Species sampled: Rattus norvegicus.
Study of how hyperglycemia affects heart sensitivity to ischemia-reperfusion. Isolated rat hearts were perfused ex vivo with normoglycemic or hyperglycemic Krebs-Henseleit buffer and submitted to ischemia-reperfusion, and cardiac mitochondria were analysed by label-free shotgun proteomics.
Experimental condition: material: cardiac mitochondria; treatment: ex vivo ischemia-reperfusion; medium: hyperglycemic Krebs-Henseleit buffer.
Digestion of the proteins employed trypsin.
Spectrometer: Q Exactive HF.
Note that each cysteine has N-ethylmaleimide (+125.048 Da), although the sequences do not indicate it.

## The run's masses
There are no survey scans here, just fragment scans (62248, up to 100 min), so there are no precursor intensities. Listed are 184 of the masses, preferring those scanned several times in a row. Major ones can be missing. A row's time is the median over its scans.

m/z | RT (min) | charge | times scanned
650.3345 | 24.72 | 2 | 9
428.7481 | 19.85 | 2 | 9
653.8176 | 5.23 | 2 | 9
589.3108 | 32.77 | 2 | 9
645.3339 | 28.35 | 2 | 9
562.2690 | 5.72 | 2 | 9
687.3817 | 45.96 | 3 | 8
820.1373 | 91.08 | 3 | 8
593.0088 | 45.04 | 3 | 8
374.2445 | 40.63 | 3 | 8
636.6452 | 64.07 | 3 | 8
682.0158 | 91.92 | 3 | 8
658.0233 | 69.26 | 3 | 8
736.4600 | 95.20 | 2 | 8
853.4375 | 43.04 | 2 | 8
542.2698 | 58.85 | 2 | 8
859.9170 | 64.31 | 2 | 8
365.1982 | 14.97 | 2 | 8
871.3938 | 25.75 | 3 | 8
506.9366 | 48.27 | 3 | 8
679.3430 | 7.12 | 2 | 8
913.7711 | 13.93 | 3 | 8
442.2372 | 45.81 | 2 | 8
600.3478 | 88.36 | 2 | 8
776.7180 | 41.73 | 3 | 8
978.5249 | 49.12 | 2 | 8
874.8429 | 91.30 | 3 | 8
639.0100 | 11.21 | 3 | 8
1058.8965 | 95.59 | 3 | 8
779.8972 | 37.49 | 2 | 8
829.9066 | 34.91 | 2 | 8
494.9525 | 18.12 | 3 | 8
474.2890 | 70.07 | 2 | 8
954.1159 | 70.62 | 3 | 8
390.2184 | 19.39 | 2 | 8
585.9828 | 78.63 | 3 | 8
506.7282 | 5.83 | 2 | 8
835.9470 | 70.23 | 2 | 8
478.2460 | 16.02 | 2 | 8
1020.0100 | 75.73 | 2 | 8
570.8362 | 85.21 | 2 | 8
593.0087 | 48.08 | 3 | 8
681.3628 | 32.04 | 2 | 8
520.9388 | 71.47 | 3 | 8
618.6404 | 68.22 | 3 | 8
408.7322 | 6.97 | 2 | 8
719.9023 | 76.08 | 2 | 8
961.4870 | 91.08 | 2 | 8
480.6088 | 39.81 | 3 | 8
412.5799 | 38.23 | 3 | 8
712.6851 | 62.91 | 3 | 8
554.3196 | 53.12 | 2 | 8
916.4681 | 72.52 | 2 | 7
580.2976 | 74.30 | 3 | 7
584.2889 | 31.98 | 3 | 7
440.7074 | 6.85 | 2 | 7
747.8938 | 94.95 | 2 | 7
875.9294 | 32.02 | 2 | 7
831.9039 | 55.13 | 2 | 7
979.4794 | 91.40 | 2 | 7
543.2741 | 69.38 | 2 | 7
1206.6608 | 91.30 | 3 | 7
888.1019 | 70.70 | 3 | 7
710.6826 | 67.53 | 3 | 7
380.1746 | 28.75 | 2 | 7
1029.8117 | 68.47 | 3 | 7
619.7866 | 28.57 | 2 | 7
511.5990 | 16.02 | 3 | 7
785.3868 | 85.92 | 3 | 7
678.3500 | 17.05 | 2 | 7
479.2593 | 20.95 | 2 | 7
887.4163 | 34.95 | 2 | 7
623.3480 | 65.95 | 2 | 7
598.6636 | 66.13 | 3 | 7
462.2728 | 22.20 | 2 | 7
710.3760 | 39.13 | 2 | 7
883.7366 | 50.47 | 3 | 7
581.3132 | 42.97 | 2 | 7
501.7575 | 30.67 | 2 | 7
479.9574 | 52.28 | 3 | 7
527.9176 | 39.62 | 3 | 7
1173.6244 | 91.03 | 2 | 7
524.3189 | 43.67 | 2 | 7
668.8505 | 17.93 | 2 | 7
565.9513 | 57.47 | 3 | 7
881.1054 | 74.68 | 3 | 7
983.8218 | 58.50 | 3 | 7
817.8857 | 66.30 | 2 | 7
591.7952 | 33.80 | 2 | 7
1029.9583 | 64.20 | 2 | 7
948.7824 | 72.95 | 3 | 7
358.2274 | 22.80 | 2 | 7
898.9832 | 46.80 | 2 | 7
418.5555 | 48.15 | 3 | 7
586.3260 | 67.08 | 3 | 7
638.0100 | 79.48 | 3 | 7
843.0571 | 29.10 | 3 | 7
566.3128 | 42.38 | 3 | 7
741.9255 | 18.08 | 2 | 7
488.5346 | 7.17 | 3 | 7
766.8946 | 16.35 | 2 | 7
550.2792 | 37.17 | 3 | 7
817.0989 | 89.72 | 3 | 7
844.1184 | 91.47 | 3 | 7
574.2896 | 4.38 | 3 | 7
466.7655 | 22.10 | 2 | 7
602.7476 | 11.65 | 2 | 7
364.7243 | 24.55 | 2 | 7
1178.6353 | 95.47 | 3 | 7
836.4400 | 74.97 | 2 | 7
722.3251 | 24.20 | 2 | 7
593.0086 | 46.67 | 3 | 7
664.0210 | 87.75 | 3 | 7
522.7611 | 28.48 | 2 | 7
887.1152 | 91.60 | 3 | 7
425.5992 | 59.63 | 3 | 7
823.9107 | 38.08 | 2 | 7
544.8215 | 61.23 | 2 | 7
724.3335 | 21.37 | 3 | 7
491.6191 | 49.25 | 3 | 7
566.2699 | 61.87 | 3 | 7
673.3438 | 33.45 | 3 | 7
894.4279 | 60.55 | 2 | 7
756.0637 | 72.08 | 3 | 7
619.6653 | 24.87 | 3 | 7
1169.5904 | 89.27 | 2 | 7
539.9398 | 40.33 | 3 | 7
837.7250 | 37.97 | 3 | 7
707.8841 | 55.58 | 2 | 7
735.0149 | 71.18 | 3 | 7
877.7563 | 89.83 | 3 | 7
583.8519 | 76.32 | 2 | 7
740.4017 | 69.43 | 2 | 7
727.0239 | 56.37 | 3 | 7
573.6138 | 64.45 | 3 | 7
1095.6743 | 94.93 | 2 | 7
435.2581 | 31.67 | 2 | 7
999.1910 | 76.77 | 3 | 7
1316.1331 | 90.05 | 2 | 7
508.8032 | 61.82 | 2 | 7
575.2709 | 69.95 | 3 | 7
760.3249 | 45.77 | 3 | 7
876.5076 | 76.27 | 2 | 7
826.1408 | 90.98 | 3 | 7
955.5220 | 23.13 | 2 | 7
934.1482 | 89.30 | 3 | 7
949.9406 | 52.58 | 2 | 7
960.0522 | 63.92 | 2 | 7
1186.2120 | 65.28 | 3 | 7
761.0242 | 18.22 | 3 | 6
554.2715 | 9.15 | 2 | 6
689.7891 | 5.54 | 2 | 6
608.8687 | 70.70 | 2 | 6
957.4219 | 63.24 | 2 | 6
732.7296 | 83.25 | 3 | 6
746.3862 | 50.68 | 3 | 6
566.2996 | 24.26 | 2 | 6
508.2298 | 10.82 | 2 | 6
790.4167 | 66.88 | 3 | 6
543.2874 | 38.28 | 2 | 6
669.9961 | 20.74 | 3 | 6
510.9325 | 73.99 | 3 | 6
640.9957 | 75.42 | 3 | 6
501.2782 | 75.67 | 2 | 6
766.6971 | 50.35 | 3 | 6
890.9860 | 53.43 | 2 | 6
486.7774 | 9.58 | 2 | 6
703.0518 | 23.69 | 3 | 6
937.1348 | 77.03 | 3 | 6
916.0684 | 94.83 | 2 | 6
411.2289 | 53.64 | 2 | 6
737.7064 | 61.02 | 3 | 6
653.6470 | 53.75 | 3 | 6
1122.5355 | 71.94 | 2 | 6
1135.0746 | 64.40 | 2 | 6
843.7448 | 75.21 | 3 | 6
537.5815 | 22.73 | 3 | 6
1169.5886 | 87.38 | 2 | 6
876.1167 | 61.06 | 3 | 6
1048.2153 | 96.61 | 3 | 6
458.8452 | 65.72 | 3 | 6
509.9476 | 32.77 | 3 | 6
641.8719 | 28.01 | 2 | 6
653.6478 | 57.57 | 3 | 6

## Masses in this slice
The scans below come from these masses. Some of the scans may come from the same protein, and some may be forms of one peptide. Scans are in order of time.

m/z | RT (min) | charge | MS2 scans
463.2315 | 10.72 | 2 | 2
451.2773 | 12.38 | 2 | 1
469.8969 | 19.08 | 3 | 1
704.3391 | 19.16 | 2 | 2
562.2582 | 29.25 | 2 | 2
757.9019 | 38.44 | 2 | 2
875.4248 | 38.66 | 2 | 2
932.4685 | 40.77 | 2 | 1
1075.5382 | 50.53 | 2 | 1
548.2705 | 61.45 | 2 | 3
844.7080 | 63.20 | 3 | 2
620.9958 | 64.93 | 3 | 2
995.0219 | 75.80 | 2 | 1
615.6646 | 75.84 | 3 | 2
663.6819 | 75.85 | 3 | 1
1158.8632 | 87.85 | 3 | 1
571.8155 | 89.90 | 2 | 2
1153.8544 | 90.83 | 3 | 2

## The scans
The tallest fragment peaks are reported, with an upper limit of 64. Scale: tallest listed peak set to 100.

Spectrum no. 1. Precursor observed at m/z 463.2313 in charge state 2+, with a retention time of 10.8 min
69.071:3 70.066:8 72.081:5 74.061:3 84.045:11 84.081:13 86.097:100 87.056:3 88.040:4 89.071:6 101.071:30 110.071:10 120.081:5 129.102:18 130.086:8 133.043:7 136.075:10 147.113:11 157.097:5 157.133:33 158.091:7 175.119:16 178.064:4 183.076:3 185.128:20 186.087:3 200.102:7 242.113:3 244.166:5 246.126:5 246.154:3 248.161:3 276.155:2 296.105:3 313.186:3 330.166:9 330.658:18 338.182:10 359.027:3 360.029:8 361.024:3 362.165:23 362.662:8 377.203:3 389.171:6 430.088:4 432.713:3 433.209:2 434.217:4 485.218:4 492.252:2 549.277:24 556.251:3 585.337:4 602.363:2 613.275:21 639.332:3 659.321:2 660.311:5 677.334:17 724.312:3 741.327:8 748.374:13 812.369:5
Peak assignments: 175.119 y1 +R; 338.182 y2 +Y; 485.218 y3 +M[Oxidation]; 556.251 y4 +A; 613.275 y5 +G; 741.327 y6 +Q; 812.369 y7 +A; 185.128 b2 +IA; 313.186 b3 +Q; 158.091 y1-NH3; 492.252 y4-CH4SO; 549.277 y5-CH4SO; 677.334 y6-CH4SO; 724.312 y6-NH3; 362.662 y6-NH3^2; 748.374 y7-CH4SO; 157.133 a2; 186.087 int QG; 200.102 int AQ; 84.045 Imm-Q-NH3; 86.097 Imm-L/I; 101.071 Imm-Q; 136.075 Imm-Y
Possible sequences:
* IAQGAM[Oxidation]YR	99%
Source protein: Annexin A6 (Anxa6, P48037)

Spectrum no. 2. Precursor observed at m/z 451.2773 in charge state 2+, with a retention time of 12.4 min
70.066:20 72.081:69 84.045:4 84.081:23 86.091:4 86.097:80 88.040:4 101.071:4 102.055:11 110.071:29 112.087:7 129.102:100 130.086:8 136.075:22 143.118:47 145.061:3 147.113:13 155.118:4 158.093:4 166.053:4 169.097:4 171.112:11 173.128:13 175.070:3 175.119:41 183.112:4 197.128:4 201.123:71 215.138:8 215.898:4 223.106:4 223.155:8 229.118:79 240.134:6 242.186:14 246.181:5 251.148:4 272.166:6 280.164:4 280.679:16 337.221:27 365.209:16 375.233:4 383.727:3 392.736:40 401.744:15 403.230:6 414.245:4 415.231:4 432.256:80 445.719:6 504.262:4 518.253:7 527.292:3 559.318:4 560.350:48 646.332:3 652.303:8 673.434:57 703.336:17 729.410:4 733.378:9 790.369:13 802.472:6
Peak assignments: 175.119 y1 +R; 375.233 y3 +TV; 432.256 y4 +G; 560.350 y5 +K; 280.679 y5^2; 673.434 y6 +L; 337.221 y6^2; 802.472 y7 +E; 401.744 y7^2; 229.118 b2 +VE; 158.093 y1-NH3; 414.245 y4-H2O; 415.231 y4-NH3; 272.166 y5-NH3^2; 392.736 y7-H2O^2; 201.123 a2; 242.186 int LK; 72.081 Imm-V; 84.045 Imm-E-H2O; 84.081 Imm-K-NH3; 86.097 Imm-L/I; 102.055 Imm-E; 112.087 Imm-R-NH3
Possible sequences:
* VELKGTVR	99%
Source protein: Annexin A6 (Anxa6, P48037)
Looks chimeric with: LSGQDVER (2+), giving 403.230 y3; 518.253 y4; 703.336 y6; 790.369 y7

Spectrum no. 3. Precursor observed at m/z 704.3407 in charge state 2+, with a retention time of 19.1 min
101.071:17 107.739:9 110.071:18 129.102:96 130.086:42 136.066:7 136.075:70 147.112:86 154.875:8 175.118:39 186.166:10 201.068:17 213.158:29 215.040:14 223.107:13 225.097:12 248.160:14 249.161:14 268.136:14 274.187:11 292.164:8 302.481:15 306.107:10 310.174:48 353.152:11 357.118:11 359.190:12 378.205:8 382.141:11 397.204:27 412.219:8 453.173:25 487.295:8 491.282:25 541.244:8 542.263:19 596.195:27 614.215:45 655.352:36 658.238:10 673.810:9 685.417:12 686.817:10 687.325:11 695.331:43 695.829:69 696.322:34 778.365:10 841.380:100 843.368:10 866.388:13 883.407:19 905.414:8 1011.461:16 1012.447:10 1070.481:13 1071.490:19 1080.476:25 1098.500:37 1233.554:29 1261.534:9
Peak assignments: 147.112 y1 +K; 310.174 y2 +Y; 397.204 y3 +S; 542.263 b4; 655.352 b5 +I; 883.407 b6 +C; 1011.461 b7 +Q; 1098.500 b8 +S; 129.102 y1-H2O; 130.086 y1-NH3; 292.164 y2-H2O; 268.136 b2-NH3; 866.388 b6-NH3; 1080.476 b8-H2O; 541.244 b8-NH3^2; 101.071 a1; 695.331 p-H2O^2; 695.829 p-NH3^2; 357.118 int CQ; 136.075 Imm-Y
Possible sequences:
* QRQEICQSYK	99%
Source protein: Annexin A6 (Anxa6, P48037)

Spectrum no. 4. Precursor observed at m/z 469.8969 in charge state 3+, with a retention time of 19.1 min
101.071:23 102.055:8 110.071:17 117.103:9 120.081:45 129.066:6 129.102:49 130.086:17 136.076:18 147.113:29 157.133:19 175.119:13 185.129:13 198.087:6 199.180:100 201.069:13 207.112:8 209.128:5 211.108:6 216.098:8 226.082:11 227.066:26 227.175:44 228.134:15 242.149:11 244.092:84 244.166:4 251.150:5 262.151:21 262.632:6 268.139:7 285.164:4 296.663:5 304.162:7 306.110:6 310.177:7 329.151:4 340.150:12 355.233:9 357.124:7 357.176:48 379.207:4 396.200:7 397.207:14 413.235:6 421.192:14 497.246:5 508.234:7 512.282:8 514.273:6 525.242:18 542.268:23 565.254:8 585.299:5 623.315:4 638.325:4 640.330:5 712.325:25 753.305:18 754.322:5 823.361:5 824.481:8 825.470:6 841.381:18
The same neutral mass as scan 3, at another charge and at about the same time. Shared peaks include scan 3's b4, y1, y2 and y3.
Peak assignments: 147.113 y1 +K; 310.177 y2 +Y; 397.207 y3 +S; 285.164 b2 +QR; 207.112 b3^2 +Q; 542.268 b4 +E; 129.102 y1-H2O; 130.086 y1-NH3; 508.234 y4-NH3; 268.139 b2-NH3; 396.200 b3-NH3; 525.242 b4-NH3; 262.632 b4-H2O^2; 638.325 b5-NH3; 101.071 a1; 514.273 a4; 102.055 Imm-E; 136.076 Imm-Y
Possible sequences:
* QRQEICQSYK	90%
Source protein: Annexin A6 (Anxa6, P48037)

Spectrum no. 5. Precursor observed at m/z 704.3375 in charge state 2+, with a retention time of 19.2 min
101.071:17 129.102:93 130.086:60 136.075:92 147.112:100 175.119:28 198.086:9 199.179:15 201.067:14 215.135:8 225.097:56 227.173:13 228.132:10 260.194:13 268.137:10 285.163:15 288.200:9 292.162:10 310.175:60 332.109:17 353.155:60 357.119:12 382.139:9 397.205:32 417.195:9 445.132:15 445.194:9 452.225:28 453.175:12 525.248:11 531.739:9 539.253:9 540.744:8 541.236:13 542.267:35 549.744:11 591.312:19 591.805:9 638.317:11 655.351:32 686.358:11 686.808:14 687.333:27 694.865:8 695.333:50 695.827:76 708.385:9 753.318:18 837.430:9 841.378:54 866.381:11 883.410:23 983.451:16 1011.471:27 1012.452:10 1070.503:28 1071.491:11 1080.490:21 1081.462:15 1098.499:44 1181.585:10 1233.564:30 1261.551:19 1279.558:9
The same precursor as scan 3 and at about the same time. Shared peaks include that scan's b4, b5, b6, b7, b8, y1, y2 and y3.
Peak assignments: 147.112 y1 +K; 310.175 y2 +Y; 397.205 y3 +S; 753.318 y5 +CQ; 285.163 b2 +QR; 542.267 b4 +QE; 655.351 b5 +I; 883.410 b6 +C; 1011.471 b7 +Q; 1098.499 b8 +S; 549.744 b8^2; 1261.551 b9 +Y; 129.102 y1-H2O; 130.086 y1-NH3; 292.162 y2-H2O; 268.137 b2-NH3; 525.248 b4-NH3; 638.317 b5-NH3; 866.381 b6-NH3; 1080.490 b8-H2O; 1081.462 b8-NH3; 540.744 b8-H2O^2; 541.236 b8-NH3^2; 101.071 a1; 1070.503 a8; 1233.564 a9; 695.333 p-H2O^2; 695.827 p-NH3^2; 357.119 int CQ; 136.075 Imm-Y
Possible sequences:
* QRQEICQSYK	99%
Source protein: Annexin A6 (Anxa6, P48037)

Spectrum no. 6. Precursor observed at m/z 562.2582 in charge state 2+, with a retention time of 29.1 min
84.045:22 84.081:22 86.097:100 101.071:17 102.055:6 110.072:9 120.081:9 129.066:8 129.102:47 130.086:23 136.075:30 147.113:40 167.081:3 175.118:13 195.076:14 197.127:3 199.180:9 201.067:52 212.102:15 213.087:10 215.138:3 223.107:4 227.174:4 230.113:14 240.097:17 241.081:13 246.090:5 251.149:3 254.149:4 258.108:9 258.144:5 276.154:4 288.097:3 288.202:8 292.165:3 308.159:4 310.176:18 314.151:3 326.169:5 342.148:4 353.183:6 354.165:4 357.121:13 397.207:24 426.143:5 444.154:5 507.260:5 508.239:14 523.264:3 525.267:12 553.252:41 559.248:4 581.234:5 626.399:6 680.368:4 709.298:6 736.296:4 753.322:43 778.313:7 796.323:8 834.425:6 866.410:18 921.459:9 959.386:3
Against scan 5, the neutral mass is about 284.16 Da lighter. Shared peaks include that scan's y1, y2, y3 and y5. Moved by the same mass: that scan's b4 to 258.108 (b2 here).
Peak assignments: 147.113 y1 +K; 310.176 y2 +Y; 397.207 y3 +S; 525.267 y4 +Q; 753.322 y5 +C; 866.410 y6 +I; 258.108 b2 +QE; 129.102 y1-H2O; 130.086 y1-NH3; 292.165 y2-H2O; 507.260 y4-H2O; 508.239 y4-NH3; 736.296 y5-NH3; 240.097 b2-H2O; 241.081 b2-NH3; 353.183 b3-H2O; 354.165 b3-NH3; 581.234 b4-H2O; 709.298 b5-H2O; 796.323 b6-H2O; 959.386 b7-H2O; 101.071 a1; 230.113 a2; 553.252 p-H2O^2; 314.151 int IC-CO; 342.148 int IC; 357.121 int CQ; 426.143 int CQS-H2O; 444.154 int CQS; 84.045 Imm-E-H2O; 84.081 Imm-K-NH3; 86.097 Imm-L/I; 102.055 Imm-E; 136.075 Imm-Y
Possible sequences:
* QEICQSYK	99%
Source protein: Annexin A6 (Anxa6, P48037)

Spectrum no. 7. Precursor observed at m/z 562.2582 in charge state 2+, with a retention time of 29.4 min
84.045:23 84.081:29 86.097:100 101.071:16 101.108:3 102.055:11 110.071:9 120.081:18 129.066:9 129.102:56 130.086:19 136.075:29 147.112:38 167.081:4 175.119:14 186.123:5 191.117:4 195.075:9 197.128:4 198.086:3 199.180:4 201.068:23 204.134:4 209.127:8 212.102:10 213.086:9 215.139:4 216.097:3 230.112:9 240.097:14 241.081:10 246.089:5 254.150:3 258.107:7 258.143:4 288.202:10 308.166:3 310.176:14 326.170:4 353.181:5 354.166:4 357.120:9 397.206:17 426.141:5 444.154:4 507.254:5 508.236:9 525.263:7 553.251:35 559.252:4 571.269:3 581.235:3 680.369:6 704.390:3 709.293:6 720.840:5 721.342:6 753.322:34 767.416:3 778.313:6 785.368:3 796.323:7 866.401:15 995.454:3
Same precursor as scan 6 and at about the same time. Recurring here: scan 6's b2, y1, y2, y3, y4, y5 and y6.
Peak assignments: 147.112 y1 +K; 310.176 y2 +Y; 397.206 y3 +S; 525.263 y4 +Q; 753.322 y5 +C; 866.401 y6 +I; 995.454 y7 +E; 258.107 b2 +QE; 129.102 y1-H2O; 130.086 y1-NH3; 507.254 y4-H2O; 508.236 y4-NH3; 240.097 b2-H2O; 241.081 b2-NH3; 353.181 b3-H2O; 354.166 b3-NH3; 581.235 b4-H2O; 709.293 b5-H2O; 796.323 b6-H2O; 101.071 a1; 230.112 a2; 553.251 p-H2O^2; 198.086 int QS-H2O; 216.097 int QS; 357.120 int CQ; 426.141 int CQS-H2O; 444.154 int CQS; 84.045 Imm-E-H2O; 84.081 Imm-K-NH3; 86.097 Imm-L/I; 101.108 Imm-K; 102.055 Imm-E; 136.075 Imm-Y
Possible sequences:
* QEICQSYK	99%
Source protein: Annexin A6 (Anxa6, P48037)

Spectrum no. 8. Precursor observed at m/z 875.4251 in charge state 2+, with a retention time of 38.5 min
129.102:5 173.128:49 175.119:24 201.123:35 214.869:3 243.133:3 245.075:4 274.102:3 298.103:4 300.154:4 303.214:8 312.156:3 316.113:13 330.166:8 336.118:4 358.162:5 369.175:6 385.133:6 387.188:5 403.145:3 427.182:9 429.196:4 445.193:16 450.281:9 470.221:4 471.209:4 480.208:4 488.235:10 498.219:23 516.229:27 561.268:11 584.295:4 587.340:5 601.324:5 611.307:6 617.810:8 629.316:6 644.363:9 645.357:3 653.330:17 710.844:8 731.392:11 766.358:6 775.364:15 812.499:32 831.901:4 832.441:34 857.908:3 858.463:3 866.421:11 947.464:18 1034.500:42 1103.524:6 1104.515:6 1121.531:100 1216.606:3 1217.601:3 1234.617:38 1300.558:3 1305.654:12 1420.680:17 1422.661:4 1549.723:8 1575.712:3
Peak assignments: 175.119 y1 +R; 303.214 y2 +K; 450.281 y3 +F; 587.340 y4 +H; 644.363 y5 +G; 731.392 y6 +S; 832.441 y7 +T; 947.464 y8 +D; 1034.500 y9 +S; 1121.531 y10 +S; 561.268 y10^2; 1234.617 y11 +L; 617.810 y11^2; 1305.654 y12 +A; 653.330 y12^2; 1420.680 y13 +D; 710.844 y13^2; 1549.723 y14 +E; 775.364 y14^2; 831.901 y15^2 +L; 201.123 b2 +SL; 330.166 b3 +E; 445.193 b4 +D; 516.229 b5 +A; 629.316 b6 +L; 1300.558 b13; 1103.524 y10-H2O; 1104.515 y10-NH3; 1216.606 y11-H2O; 766.358 y14-H2O^2; 312.156 b3-H2O; 427.182 b4-H2O; 498.219 b5-H2O; 611.307 b6-H2O; 173.128 a2; 488.235 a5; 866.421 p-H2O^2; 243.133 int LE; 245.075 int ED; 298.103 int EDA-H2O; 300.154 int DAL; 316.113 int EDA; 358.162 int LED; 387.188 int DALS; 429.196 int LEDA; 1217.601 y11-H2O iso1
Possible sequences:
* SLEDALSSDTSGHFKR	99%
Source protein: Annexin A6 (Anxa6, P48037)

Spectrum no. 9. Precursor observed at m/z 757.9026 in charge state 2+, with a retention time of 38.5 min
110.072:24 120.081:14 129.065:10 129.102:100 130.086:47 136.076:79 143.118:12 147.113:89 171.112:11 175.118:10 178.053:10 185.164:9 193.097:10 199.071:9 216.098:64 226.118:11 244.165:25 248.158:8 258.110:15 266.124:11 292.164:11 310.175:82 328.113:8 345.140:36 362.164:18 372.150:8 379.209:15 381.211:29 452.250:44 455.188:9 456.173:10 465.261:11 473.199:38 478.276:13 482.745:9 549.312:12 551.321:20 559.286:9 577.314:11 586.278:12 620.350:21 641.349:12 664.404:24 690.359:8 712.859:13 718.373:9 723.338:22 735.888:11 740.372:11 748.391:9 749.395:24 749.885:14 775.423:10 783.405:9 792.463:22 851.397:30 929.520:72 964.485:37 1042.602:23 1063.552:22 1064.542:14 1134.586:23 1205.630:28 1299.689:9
Peak assignments: 147.113 y1 +K; 310.175 y2 +Y; 381.211 y3 +A; 452.250 y4 +A; 551.321 y5 +V; 664.404 y6 +L; 792.463 y7 +Q; 929.520 y8 +H; 465.261 y8^2; 1042.602 y9 +I; 1299.689 y11 +EQ; 216.098 b2 +TN; 345.140 b3 +E; 473.199 b4 +Q; 586.278 b5 +I; 723.338 b6 +H; 851.397 b7 +Q; 964.485 b8 +L; 482.745 b8^2; 1063.552 b9 +V; 1134.586 b10 +A; 1205.630 b11 +A; 129.102 y1-H2O; 130.086 y1-NH3; 292.164 y2-H2O; 577.314 y10-NH3^2; 641.349 y11-H2O^2; 199.071 b2-NH3; 328.113 b3-NH3; 455.188 b4-H2O; 456.173 b4-NH3; 559.286 b10-NH3^2; 749.395 p-NH3^2; 143.118 int VA-CO; 171.112 int VA; 258.110 int EQ; 266.124 int HQ; 372.150 int NEQ; 379.209 int QIH; 478.276 int HQLV; 110.072 Imm-H; 136.076 Imm-Y
Possible sequences:
* TNEQIHQLVAAYK	99%
Source protein: Annexin A6 (Anxa6, P48037)

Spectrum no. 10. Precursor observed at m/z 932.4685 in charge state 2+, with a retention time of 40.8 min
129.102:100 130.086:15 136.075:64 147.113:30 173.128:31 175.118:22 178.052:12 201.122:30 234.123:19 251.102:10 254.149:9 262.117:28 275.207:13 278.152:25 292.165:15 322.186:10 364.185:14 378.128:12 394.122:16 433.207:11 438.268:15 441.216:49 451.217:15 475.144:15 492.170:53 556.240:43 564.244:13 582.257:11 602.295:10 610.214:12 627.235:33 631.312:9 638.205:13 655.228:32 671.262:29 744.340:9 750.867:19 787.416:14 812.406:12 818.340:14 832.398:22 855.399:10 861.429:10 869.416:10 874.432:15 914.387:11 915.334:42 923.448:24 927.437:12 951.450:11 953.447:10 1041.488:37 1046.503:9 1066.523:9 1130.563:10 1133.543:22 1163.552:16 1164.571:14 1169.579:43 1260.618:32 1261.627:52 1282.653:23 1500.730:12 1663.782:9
Peak assignments: 147.113 y1 +K; 275.207 y2 +K; 438.268 y3 +Y; 812.406 y7; 927.437 y8 +D; 1041.488 y9 +N; 1169.579 y10 +K; 1282.653 y11 +I; 1500.730 y13 +SM; 750.867 y13^2; 1663.782 y14 +Y; 832.398 y14^2; 201.122 b2 +SL; 364.185 b3 +Y; 451.217 b4 +S; 582.257 b5 +M; 129.102 y1-H2O; 130.086 y1-NH3; 433.207 b4-H2O; 564.244 b5-H2O; 173.128 a2; 923.448 p-H2O^2; 136.075 Imm-Y
Possible sequences:
* SLYSMIKNDTSGEYKK	90%
Source protein: Annexin A6 (Anxa6, P48037)

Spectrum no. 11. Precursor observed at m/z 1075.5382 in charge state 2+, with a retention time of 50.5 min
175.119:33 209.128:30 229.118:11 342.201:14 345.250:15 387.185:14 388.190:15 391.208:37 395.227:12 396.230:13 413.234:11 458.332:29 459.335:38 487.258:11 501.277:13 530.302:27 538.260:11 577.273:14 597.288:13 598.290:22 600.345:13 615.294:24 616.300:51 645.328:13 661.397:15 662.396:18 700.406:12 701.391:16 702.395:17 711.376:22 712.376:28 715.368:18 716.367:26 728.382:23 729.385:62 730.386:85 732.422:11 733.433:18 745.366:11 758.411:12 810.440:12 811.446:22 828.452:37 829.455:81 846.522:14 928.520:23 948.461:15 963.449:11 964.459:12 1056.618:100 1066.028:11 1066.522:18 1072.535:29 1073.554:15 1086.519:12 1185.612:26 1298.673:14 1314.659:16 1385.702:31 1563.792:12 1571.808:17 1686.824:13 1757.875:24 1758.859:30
Peak assignments: 175.119 y1 +R; 538.260 y4 +AYE; 1086.519 y9; 1298.673 y11 +LV; 1563.792 y13 +HQ; 1066.028 p-H2O^2; 1066.522 p-NH3^2
Possible sequences:
* TNEQIHQLVAAYKDAYER with an M+1 precursor	60%
Source protein: Annexin A6 (Anxa6, P48037), if the peptide is right

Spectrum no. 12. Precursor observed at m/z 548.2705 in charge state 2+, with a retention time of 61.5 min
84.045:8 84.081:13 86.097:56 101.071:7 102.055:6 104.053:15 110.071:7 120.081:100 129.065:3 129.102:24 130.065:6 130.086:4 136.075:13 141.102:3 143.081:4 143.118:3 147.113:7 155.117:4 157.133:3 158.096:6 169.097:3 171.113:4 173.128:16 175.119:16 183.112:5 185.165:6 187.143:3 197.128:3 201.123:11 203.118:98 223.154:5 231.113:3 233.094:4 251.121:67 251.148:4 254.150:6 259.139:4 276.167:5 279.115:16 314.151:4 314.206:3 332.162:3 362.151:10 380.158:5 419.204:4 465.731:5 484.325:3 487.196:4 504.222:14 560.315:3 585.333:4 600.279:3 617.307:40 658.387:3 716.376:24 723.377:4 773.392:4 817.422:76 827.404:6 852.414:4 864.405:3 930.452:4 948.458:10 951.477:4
Peak assignments: 175.119 y1 +R; 276.167 y2 +T; 504.222 y3 +C; 617.307 y4 +L; 716.376 y5 +V; 817.422 y6 +T; 948.458 y7 +M; 279.115 b2 +FM; 259.139 y2-NH3; 487.196 y3-NH3; 600.279 y4-NH3; 930.452 y7-H2O; 465.731 y7-H2O^2; 362.151 b3-H2O; 251.121 a2; 173.128 int TV-CO; 183.112 int TV-H2O; 201.123 int TV; 233.094 int MT; 314.151 int MTV-H2O; 314.206 int TVL; 332.162 int MTV; 86.097 Imm-L/I; 104.053 Imm-M; 120.081 Imm-F
Possible sequences:
* FMTVLCTR	99%
Source protein: Annexin A6 (Anxa6, P48037)

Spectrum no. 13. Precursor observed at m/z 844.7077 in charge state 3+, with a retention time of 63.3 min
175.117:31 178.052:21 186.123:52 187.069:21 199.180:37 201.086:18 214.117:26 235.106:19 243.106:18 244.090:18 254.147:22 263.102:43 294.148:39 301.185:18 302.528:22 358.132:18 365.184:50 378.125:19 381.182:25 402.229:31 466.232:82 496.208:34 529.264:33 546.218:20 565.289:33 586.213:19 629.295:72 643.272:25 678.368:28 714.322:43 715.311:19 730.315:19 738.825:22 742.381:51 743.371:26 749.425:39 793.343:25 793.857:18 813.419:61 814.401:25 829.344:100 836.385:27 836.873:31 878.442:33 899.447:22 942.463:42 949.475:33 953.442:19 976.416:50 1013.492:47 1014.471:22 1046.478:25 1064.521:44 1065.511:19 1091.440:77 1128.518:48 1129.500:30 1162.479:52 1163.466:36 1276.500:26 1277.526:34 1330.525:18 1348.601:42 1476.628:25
Peak assignments: 294.148 y2 +M[Oxidation]K; 365.184 y3 +A; 466.232 y4 +T; 629.295 y5 +Y; 742.381 y6 +L; 813.419 y7 +A; 942.463 y8 +E; 1013.492 y9 +A; 1128.518 y10 +D; 381.182 b4; 496.208 b5 +D; 643.272 b6 +F; 714.322 b7 +A; 829.344 b8 +D; 976.416 b9 +F; 1091.440 b10 +D; 546.218 b10^2; 1162.479 b11 +A; 1276.500 b12 +N; 301.185 y3-CH4SO; 1064.521 y10-CH4SO; 187.069 int AD; 201.086 int AE; 235.106 int DF-CO; 243.106 int NQ; 263.102 int DF; 358.132 int NQD
Possible sequences:
* GSVHDFADFDANQDAEALYTAM[Oxidation]K	99%
Source protein: Annexin A6 (Anxa6, P48037)

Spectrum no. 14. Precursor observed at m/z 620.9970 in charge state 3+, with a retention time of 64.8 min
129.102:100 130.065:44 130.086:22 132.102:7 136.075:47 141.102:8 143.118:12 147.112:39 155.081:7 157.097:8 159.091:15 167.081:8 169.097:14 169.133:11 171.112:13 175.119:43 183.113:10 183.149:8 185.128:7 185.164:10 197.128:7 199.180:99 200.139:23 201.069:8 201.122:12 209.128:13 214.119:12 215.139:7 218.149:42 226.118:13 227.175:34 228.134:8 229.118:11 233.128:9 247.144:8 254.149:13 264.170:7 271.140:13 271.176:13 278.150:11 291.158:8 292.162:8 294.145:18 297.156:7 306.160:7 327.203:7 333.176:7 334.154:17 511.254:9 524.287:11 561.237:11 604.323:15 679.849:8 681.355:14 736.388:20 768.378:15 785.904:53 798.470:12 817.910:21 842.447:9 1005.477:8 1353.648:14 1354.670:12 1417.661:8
Peak assignments: 147.112 y1 +K; 218.149 y2 +A; 333.176 y3 +D; 561.237 y4 +C; 1005.477 y8; 768.378 y12^2; 817.910 y13^2 +V; 227.175 b2 +LI; 129.102 y1-H2O; 130.086 y1-NH3; 200.139 y2-H2O; 201.122 y2-NH3; 785.904 y13-CH4SO^2; 199.180 a2; 327.203 int IVN; 136.075 Imm-Y
Possible sequences:
* LIVNLM[Oxidation]RPLAYCDAK	99%
Source protein: Annexin A6 (Anxa6, P48037)

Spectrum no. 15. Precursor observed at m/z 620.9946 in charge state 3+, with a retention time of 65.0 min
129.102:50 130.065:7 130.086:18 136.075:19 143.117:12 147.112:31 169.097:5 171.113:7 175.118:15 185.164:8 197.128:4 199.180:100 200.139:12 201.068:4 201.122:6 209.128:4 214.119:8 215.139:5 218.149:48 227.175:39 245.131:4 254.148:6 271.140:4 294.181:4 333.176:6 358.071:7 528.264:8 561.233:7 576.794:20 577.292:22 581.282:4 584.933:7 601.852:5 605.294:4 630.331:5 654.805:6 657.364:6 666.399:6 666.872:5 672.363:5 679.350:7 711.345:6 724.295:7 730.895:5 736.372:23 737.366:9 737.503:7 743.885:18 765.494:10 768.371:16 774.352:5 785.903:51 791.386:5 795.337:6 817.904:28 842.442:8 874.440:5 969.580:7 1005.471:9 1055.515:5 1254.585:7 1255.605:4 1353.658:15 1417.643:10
Same precursor as scan 14 and at about the same time. Recurring here: scan 14's b2, y1, y2, y3, y4, y8, y12^2 and y13^2.
Peak assignments: 147.112 y1 +K; 218.149 y2 +A; 333.176 y3 +D; 561.233 y4 +C; 724.295 y5 +Y; 795.337 y6 +A; 1005.471 y8 +PL; 581.282 y9^2 +R; 654.805 y10^2 +M[Oxidation]; 711.345 y11^2 +L; 768.371 y12^2 +N; 817.904 y13^2 +V; 874.440 y14^2 +I; 227.175 b2 +LI; 129.102 y1-H2O; 130.086 y1-NH3; 200.139 y2-H2O; 201.122 y2-NH3; 679.350 y11-CH4SO^2; 736.372 y12-CH4SO^2; 785.903 y13-CH4SO^2; 842.442 y14-CH4SO^2; 199.180 a2; 214.119 int VN; 136.075 Imm-Y
Possible sequences:
* LIVNLM[Oxidation]RPLAYCDAK	99%
Source protein: Annexin A6 (Anxa6, P48037)

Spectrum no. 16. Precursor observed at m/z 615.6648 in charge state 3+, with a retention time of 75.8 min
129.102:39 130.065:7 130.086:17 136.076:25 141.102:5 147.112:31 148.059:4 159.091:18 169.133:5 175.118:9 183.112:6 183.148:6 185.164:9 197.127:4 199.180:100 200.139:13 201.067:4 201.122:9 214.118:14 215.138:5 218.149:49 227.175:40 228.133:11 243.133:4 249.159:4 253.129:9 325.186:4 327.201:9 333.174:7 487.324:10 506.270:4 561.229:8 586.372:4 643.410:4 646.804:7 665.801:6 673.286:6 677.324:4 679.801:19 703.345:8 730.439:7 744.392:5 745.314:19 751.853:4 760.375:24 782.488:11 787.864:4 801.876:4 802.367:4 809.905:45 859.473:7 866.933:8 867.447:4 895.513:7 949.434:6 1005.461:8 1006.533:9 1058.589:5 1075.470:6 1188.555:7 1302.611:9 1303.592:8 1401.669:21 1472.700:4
Against scan 15, the neutral mass is about 15.99 Da lighter. Shared peaks include that scan's b2, y1, y2, y3, y4 and y8. Shifted by that mass, divided by the ion's charge: that scan's y10^2 to 646.804, y11^2 to 703.345, y12^2 to 760.375, y13^2 to 809.905.
Peak assignments: 147.112 y1 +K; 218.149 y2 +A; 333.174 y3 +D; 561.229 y4 +C; 1005.461 y8; 646.804 y10^2 +MR; 703.345 y11^2 +L; 760.375 y12^2 +N; 809.905 y13^2 +V; 227.175 b2 +LI; 129.102 y1-H2O; 130.086 y1-NH3; 200.139 y2-H2O; 201.122 y2-NH3; 751.853 y12-NH3^2; 199.180 a2; 214.118 int VN; 228.133 int NL; 327.201 int IVN; 136.076 Imm-Y
Possible sequences:
* LIVNLMRPLAYCDAK	99%
Source protein: Annexin A6 (Anxa6, P48037)

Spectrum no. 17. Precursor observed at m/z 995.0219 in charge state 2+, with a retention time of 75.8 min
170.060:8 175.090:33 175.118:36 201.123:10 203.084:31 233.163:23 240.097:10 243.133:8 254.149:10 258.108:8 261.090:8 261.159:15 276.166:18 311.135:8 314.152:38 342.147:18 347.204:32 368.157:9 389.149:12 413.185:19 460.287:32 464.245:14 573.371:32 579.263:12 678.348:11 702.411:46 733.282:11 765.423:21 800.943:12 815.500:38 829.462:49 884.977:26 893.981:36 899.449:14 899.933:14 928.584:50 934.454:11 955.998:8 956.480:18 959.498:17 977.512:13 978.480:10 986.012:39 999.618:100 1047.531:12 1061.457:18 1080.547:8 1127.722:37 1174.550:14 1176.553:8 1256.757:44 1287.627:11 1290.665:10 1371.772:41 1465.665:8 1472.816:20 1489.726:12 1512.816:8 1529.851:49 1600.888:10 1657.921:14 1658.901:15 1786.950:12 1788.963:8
Peak assignments: 175.118 y1 +R; 276.166 y2 +T; 347.204 y3 +A; 460.287 y4 +L; 573.371 y5 +I; 702.411 y6 +E; 815.500 y7 +I; 928.584 y8 +L; 999.618 y9 +A; 1127.722 y10 +K; 1256.757 y11 +E; 1371.772 y12 +D; 1472.816 y13 +T; 1529.851 y14 +G; 765.423 y14^2; 1600.888 y15 +A; 800.943 y15^2; 1657.921 y16 +G; 829.462 y16^2; 1786.950 y17 +E; 893.981 y17^2; 959.498 y18^2 +M; 203.084 b2 +AM; 389.149 b4 +EG; 733.282 b8; 1061.457 b11 +EKA; 1174.550 b12 +L; 1287.627 b13 +I; 1512.816 y14-NH3; 884.977 y17-H2O^2; 579.263 b12-NH3^2; 899.449 b18-NH3^2; 175.090 a2; 986.012 p-H2O^2; 240.097 int EGA-H2O; 243.133 int IE; 258.108 int EGA; 261.090 int ME
Possible sequences:
* AMEGAGTDEKALIEILATR	99%
Source protein: Annexin A6 (Anxa6, P48037)

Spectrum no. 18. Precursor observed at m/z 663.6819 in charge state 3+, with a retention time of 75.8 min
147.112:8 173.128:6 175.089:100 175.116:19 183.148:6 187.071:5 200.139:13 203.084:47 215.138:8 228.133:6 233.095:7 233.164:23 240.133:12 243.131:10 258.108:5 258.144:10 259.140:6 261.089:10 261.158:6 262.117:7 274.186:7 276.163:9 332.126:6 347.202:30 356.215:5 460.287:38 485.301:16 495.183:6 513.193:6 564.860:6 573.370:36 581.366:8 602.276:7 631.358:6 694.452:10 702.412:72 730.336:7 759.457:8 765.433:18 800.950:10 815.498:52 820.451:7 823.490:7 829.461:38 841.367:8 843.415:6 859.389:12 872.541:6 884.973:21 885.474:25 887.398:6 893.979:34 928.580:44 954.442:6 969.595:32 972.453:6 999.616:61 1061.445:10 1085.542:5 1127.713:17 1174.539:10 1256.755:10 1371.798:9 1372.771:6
The same neutral mass as scan 17, in a different charge state and at about the same time. Recurring here: scan 17's y8, y9, y10, y11, y14^2, y15^2, y16^2 and y17^2.
Peak assignments: 175.116 y1 +R; 276.163 y2 +T; 347.202 y3 +A; 460.287 y4 +L; 573.370 y5 +I; 702.412 y6 +E; 815.498 y7 +I; 928.580 y8 +L; 999.616 y9 +A; 1127.713 y10 +K; 1256.755 y11 +E; 765.433 y14^2 +GTD; 800.950 y15^2 +A; 829.461 y16^2 +G; 893.979 y17^2 +E; 203.084 b2 +AM; 332.126 b3 +E; 1061.445 b11; 1174.539 b12 +L; 259.140 y2-NH3; 820.451 y16-H2O^2; 884.973 y17-H2O^2; 885.474 y17-NH3^2; 175.089 a2; 187.071 int EG; 200.139 int KA; 215.138 int IE-CO; 233.095 int ME-CO; 240.133 int EK-H2O; 243.131 int IE; 258.108 int EGA; 258.144 int EK; 261.089 int ME; 356.215 int LIE
Possible sequences:
* AMEGAGTDEKALIEILATR	99%
Source protein: Annexin A6 (Anxa6, P48037)

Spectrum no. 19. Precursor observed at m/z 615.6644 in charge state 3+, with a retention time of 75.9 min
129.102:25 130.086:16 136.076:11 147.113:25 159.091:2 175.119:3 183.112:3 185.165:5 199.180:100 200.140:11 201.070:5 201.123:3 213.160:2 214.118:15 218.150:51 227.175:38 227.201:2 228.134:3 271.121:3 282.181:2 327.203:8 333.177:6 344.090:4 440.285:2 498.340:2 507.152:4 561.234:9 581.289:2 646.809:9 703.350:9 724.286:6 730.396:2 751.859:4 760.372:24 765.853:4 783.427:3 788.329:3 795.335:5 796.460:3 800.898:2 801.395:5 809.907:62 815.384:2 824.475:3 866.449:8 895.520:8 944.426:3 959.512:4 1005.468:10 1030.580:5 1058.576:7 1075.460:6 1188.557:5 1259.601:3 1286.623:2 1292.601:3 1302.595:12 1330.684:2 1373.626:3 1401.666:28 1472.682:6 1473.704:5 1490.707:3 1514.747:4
The same precursor as scan 16 and at about the same time. The peaks in common include scan 16's y2, y3, y4, y8, y10^2, y11^2, y12^2 and y13^2.
Peak assignments: 147.113 y1 +K; 218.150 y2 +A; 333.177 y3 +D; 561.234 y4 +C; 795.335 y6 +AY; 1005.468 y8 +PL; 581.289 y9^2 +R; 1292.601 y10 +M; 646.809 y10^2; 703.350 y11^2 +L; 760.372 y12^2 +N; 809.907 y13^2 +V; 866.449 y14^2 +I; 227.175 b2 +LI; 440.285 b4 +VN; 129.102 y1-H2O; 130.086 y1-NH3; 200.140 y2-H2O; 201.123 y2-NH3; 751.859 y12-NH3^2; 800.898 y13-H2O^2; 801.395 y13-NH3^2; 199.180 a2; 185.165 int IV-CO; 213.160 int IV; 214.118 int VN; 228.134 int NL; 282.181 int PLA; 327.203 int IVN; 344.090 int CD; 507.152 int YCD; 788.329 int PLAYCD; 136.076 Imm-Y
Possible sequences:
* LIVNLMRPLAYCDAK	99%
Source protein: Annexin A6 (Anxa6, P48037)

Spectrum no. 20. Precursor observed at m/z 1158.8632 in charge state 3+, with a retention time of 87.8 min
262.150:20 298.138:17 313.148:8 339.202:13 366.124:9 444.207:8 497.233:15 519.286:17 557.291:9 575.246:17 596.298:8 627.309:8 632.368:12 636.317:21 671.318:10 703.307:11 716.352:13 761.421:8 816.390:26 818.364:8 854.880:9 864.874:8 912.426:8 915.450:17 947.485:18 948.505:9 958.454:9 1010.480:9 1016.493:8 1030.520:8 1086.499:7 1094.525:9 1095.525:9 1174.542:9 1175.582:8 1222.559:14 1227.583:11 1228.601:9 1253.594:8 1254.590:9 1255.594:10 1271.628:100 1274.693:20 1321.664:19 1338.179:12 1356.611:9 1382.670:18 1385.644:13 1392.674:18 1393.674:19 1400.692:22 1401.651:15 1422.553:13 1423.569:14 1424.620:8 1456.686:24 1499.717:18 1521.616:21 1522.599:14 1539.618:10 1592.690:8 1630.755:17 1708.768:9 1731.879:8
Peak assignments: 262.150 y2 +SR; 519.286 y5 +SAV; 632.368 y6 +L; 761.421 y7 +E; 947.485 y8 +W; 1094.525 y9 +M[Oxidation]; 1385.644 y11 +YQ; 1456.686 y12 +A; 1422.553 b13; 1095.525 y9 iso1
Possible sequences:
* LCGGDDDAAGQFFPEAAQVAYQM[Oxidation]WELSAVSR with an M+1 precursor	85%
Source protein: Annexin A6 (Anxa6, P48037)

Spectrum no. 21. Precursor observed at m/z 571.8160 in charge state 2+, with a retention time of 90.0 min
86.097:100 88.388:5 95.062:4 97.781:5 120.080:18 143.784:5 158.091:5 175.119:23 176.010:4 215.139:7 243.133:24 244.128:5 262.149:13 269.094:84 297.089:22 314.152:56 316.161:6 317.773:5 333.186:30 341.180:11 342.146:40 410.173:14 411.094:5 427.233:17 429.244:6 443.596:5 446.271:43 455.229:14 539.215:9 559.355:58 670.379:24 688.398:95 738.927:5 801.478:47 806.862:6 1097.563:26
Peak assignments: 175.119 y1 +R; 262.149 y2 +S; 333.186 y3 +A; 446.271 y4 +L; 559.355 y5 +I; 688.398 y6 +E; 801.478 y7 +I; 342.146 b2 +CL; 455.229 b3 +I; 158.091 y1-NH3; 316.161 y3-NH3; 429.244 y4-NH3; 670.379 y6-H2O; 314.152 a2; 427.233 a3; 215.139 int IE-CO; 243.133 int IE; 86.097 Imm-L/I
Possible sequences:
* CLIEILASR	99%
Source protein: Annexin A6 (Anxa6, P48037) (or a close relative)

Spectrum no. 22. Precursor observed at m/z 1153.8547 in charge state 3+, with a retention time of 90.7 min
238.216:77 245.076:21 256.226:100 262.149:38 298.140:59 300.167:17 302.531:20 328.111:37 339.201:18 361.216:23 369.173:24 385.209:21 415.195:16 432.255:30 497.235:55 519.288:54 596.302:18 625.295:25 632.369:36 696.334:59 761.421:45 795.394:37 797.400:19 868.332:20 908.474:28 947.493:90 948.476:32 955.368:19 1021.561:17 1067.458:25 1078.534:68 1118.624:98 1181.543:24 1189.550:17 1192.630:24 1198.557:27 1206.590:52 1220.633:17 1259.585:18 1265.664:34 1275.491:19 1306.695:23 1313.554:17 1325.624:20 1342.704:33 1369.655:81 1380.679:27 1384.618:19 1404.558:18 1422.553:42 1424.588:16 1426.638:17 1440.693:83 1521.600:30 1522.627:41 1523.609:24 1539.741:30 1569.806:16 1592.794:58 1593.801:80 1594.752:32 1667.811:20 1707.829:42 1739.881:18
Peak assignments: 262.149 y2 +SR; 361.216 y3 +V; 432.255 y4 +A; 519.288 y5 +S; 632.369 y6 +L; 761.421 y7 +E; 947.493 y8 +W; 1078.534 y9 +M; 1206.590 y10 +Q; 1369.655 y11 +Y; 1440.693 y12 +A; 1539.741 y13 +V; 1667.811 y14 +Q; 1275.491 b12; 1422.553 b13 +F; 1189.550 y10-NH3; 1404.558 b13-H2O; 298.140 int PEA; 369.173 int PEAA; 497.235 int PEAAQ; 596.302 int PEAAQV
Possible sequences:
* LCGGDDDAAGQFFPEAAQVAYQMWELSAVSR with an M+2 precursor	98%
Source protein: Annexin A6 (Anxa6, P48037)

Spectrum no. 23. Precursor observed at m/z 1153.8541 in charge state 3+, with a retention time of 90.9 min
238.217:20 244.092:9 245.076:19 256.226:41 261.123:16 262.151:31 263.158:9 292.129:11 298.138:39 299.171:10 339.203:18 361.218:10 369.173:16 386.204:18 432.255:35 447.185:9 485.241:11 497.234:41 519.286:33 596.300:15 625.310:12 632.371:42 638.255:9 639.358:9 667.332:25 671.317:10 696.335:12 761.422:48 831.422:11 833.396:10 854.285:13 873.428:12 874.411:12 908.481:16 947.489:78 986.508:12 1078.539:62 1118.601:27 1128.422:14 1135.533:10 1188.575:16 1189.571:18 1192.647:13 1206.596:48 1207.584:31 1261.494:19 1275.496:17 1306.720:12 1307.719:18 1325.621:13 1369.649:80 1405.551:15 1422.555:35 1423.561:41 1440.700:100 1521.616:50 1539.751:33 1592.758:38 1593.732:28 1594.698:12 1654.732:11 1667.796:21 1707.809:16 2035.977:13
Peak assignments: 262.151 y2 +SR; 361.218 y3 +V; 432.255 y4 +A; 519.286 y5 +S; 632.371 y6 +L; 761.422 y7 +E; 947.489 y8 +W; 1078.539 y9 +M; 1206.596 y10 +Q; 1369.649 y11 +Y; 1440.700 y12 +A; 1539.751 y13 +V; 1667.796 y14 +Q; 2035.977 y18; 1128.422 b11; 1275.496 b12 +F; 1422.555 b13 +F; 1188.575 y10-H2O; 1189.571 y10-NH3; 854.285 b8-H2O; 1405.551 b13-NH3; 292.129 int YQ; 298.138 int PEA; 299.171 int AQV; 369.173 int PEAA; 497.234 int PEAAQ; 596.300 int PEAAQV; 1423.561 b13 iso1
Possible sequences:
* LCGGDDDAAGQFFPEAAQVAYQMWELSAVSR with an M+2 precursor	99%
Source protein: Annexin A6 (Anxa6, P48037)

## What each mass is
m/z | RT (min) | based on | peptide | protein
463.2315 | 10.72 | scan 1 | IAQGAM[Oxidation]YR | Anxa6
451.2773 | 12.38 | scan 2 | VELKGTVR | Anxa6
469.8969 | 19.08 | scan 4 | QRQEICQSYK | Anxa6
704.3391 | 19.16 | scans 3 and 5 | QRQEICQSYK | Anxa6
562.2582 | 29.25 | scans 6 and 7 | QEICQSYK | Anxa6
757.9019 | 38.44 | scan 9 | TNEQIHQLVAAYK | Anxa6
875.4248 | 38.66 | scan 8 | SLEDALSSDTSGHFKR | Anxa6
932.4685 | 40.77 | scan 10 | SLYSMIKNDTSGEYKK | Anxa6
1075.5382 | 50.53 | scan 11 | TNEQIHQLVAAYKDAYER with an M+1 precursor (uncertain) | Anxa6, if the peptide is right
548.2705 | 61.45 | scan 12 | FMTVLCTR | Anxa6
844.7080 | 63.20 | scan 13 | GSVHDFADFDANQDAEALYTAM[Oxidation]K | Anxa6
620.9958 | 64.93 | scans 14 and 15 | LIVNLM[Oxidation]RPLAYCDAK | Anxa6
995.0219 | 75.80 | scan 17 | AMEGAGTDEKALIEILATR | Anxa6
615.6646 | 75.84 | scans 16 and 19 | LIVNLMRPLAYCDAK | Anxa6
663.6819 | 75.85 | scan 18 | AMEGAGTDEKALIEILATR | Anxa6
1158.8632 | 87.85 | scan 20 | LCGGDDDAAGQFFPEAAQVAYQM[Oxidation]WELSAVSR with an M+1 precursor | Anxa6
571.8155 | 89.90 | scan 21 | CLIEILASR | Anxa6 (or a close relative)
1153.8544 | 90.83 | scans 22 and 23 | LCGGDDDAAGQFFPEAAQVAYQMWELSAVSR with an M+2 precursor | Anxa6

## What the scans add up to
- Scans 1, 2, 3, 4, 5, 6, 7, 8, 9, 10, 12, 13, 14, 15, 16, 17, 18, 19, 20, 21, 22 and 23: 13 peptides of Annexin A6 (Anxa6, P48037). These scans cover residues 4-34, 54-63, 85-99, 114-135, 300-315, 320-358, 447-465, 484-499 and 547-554 of its 673 residues. 1 of the peptides could also come from a close relative. Scan 11 may belong here too.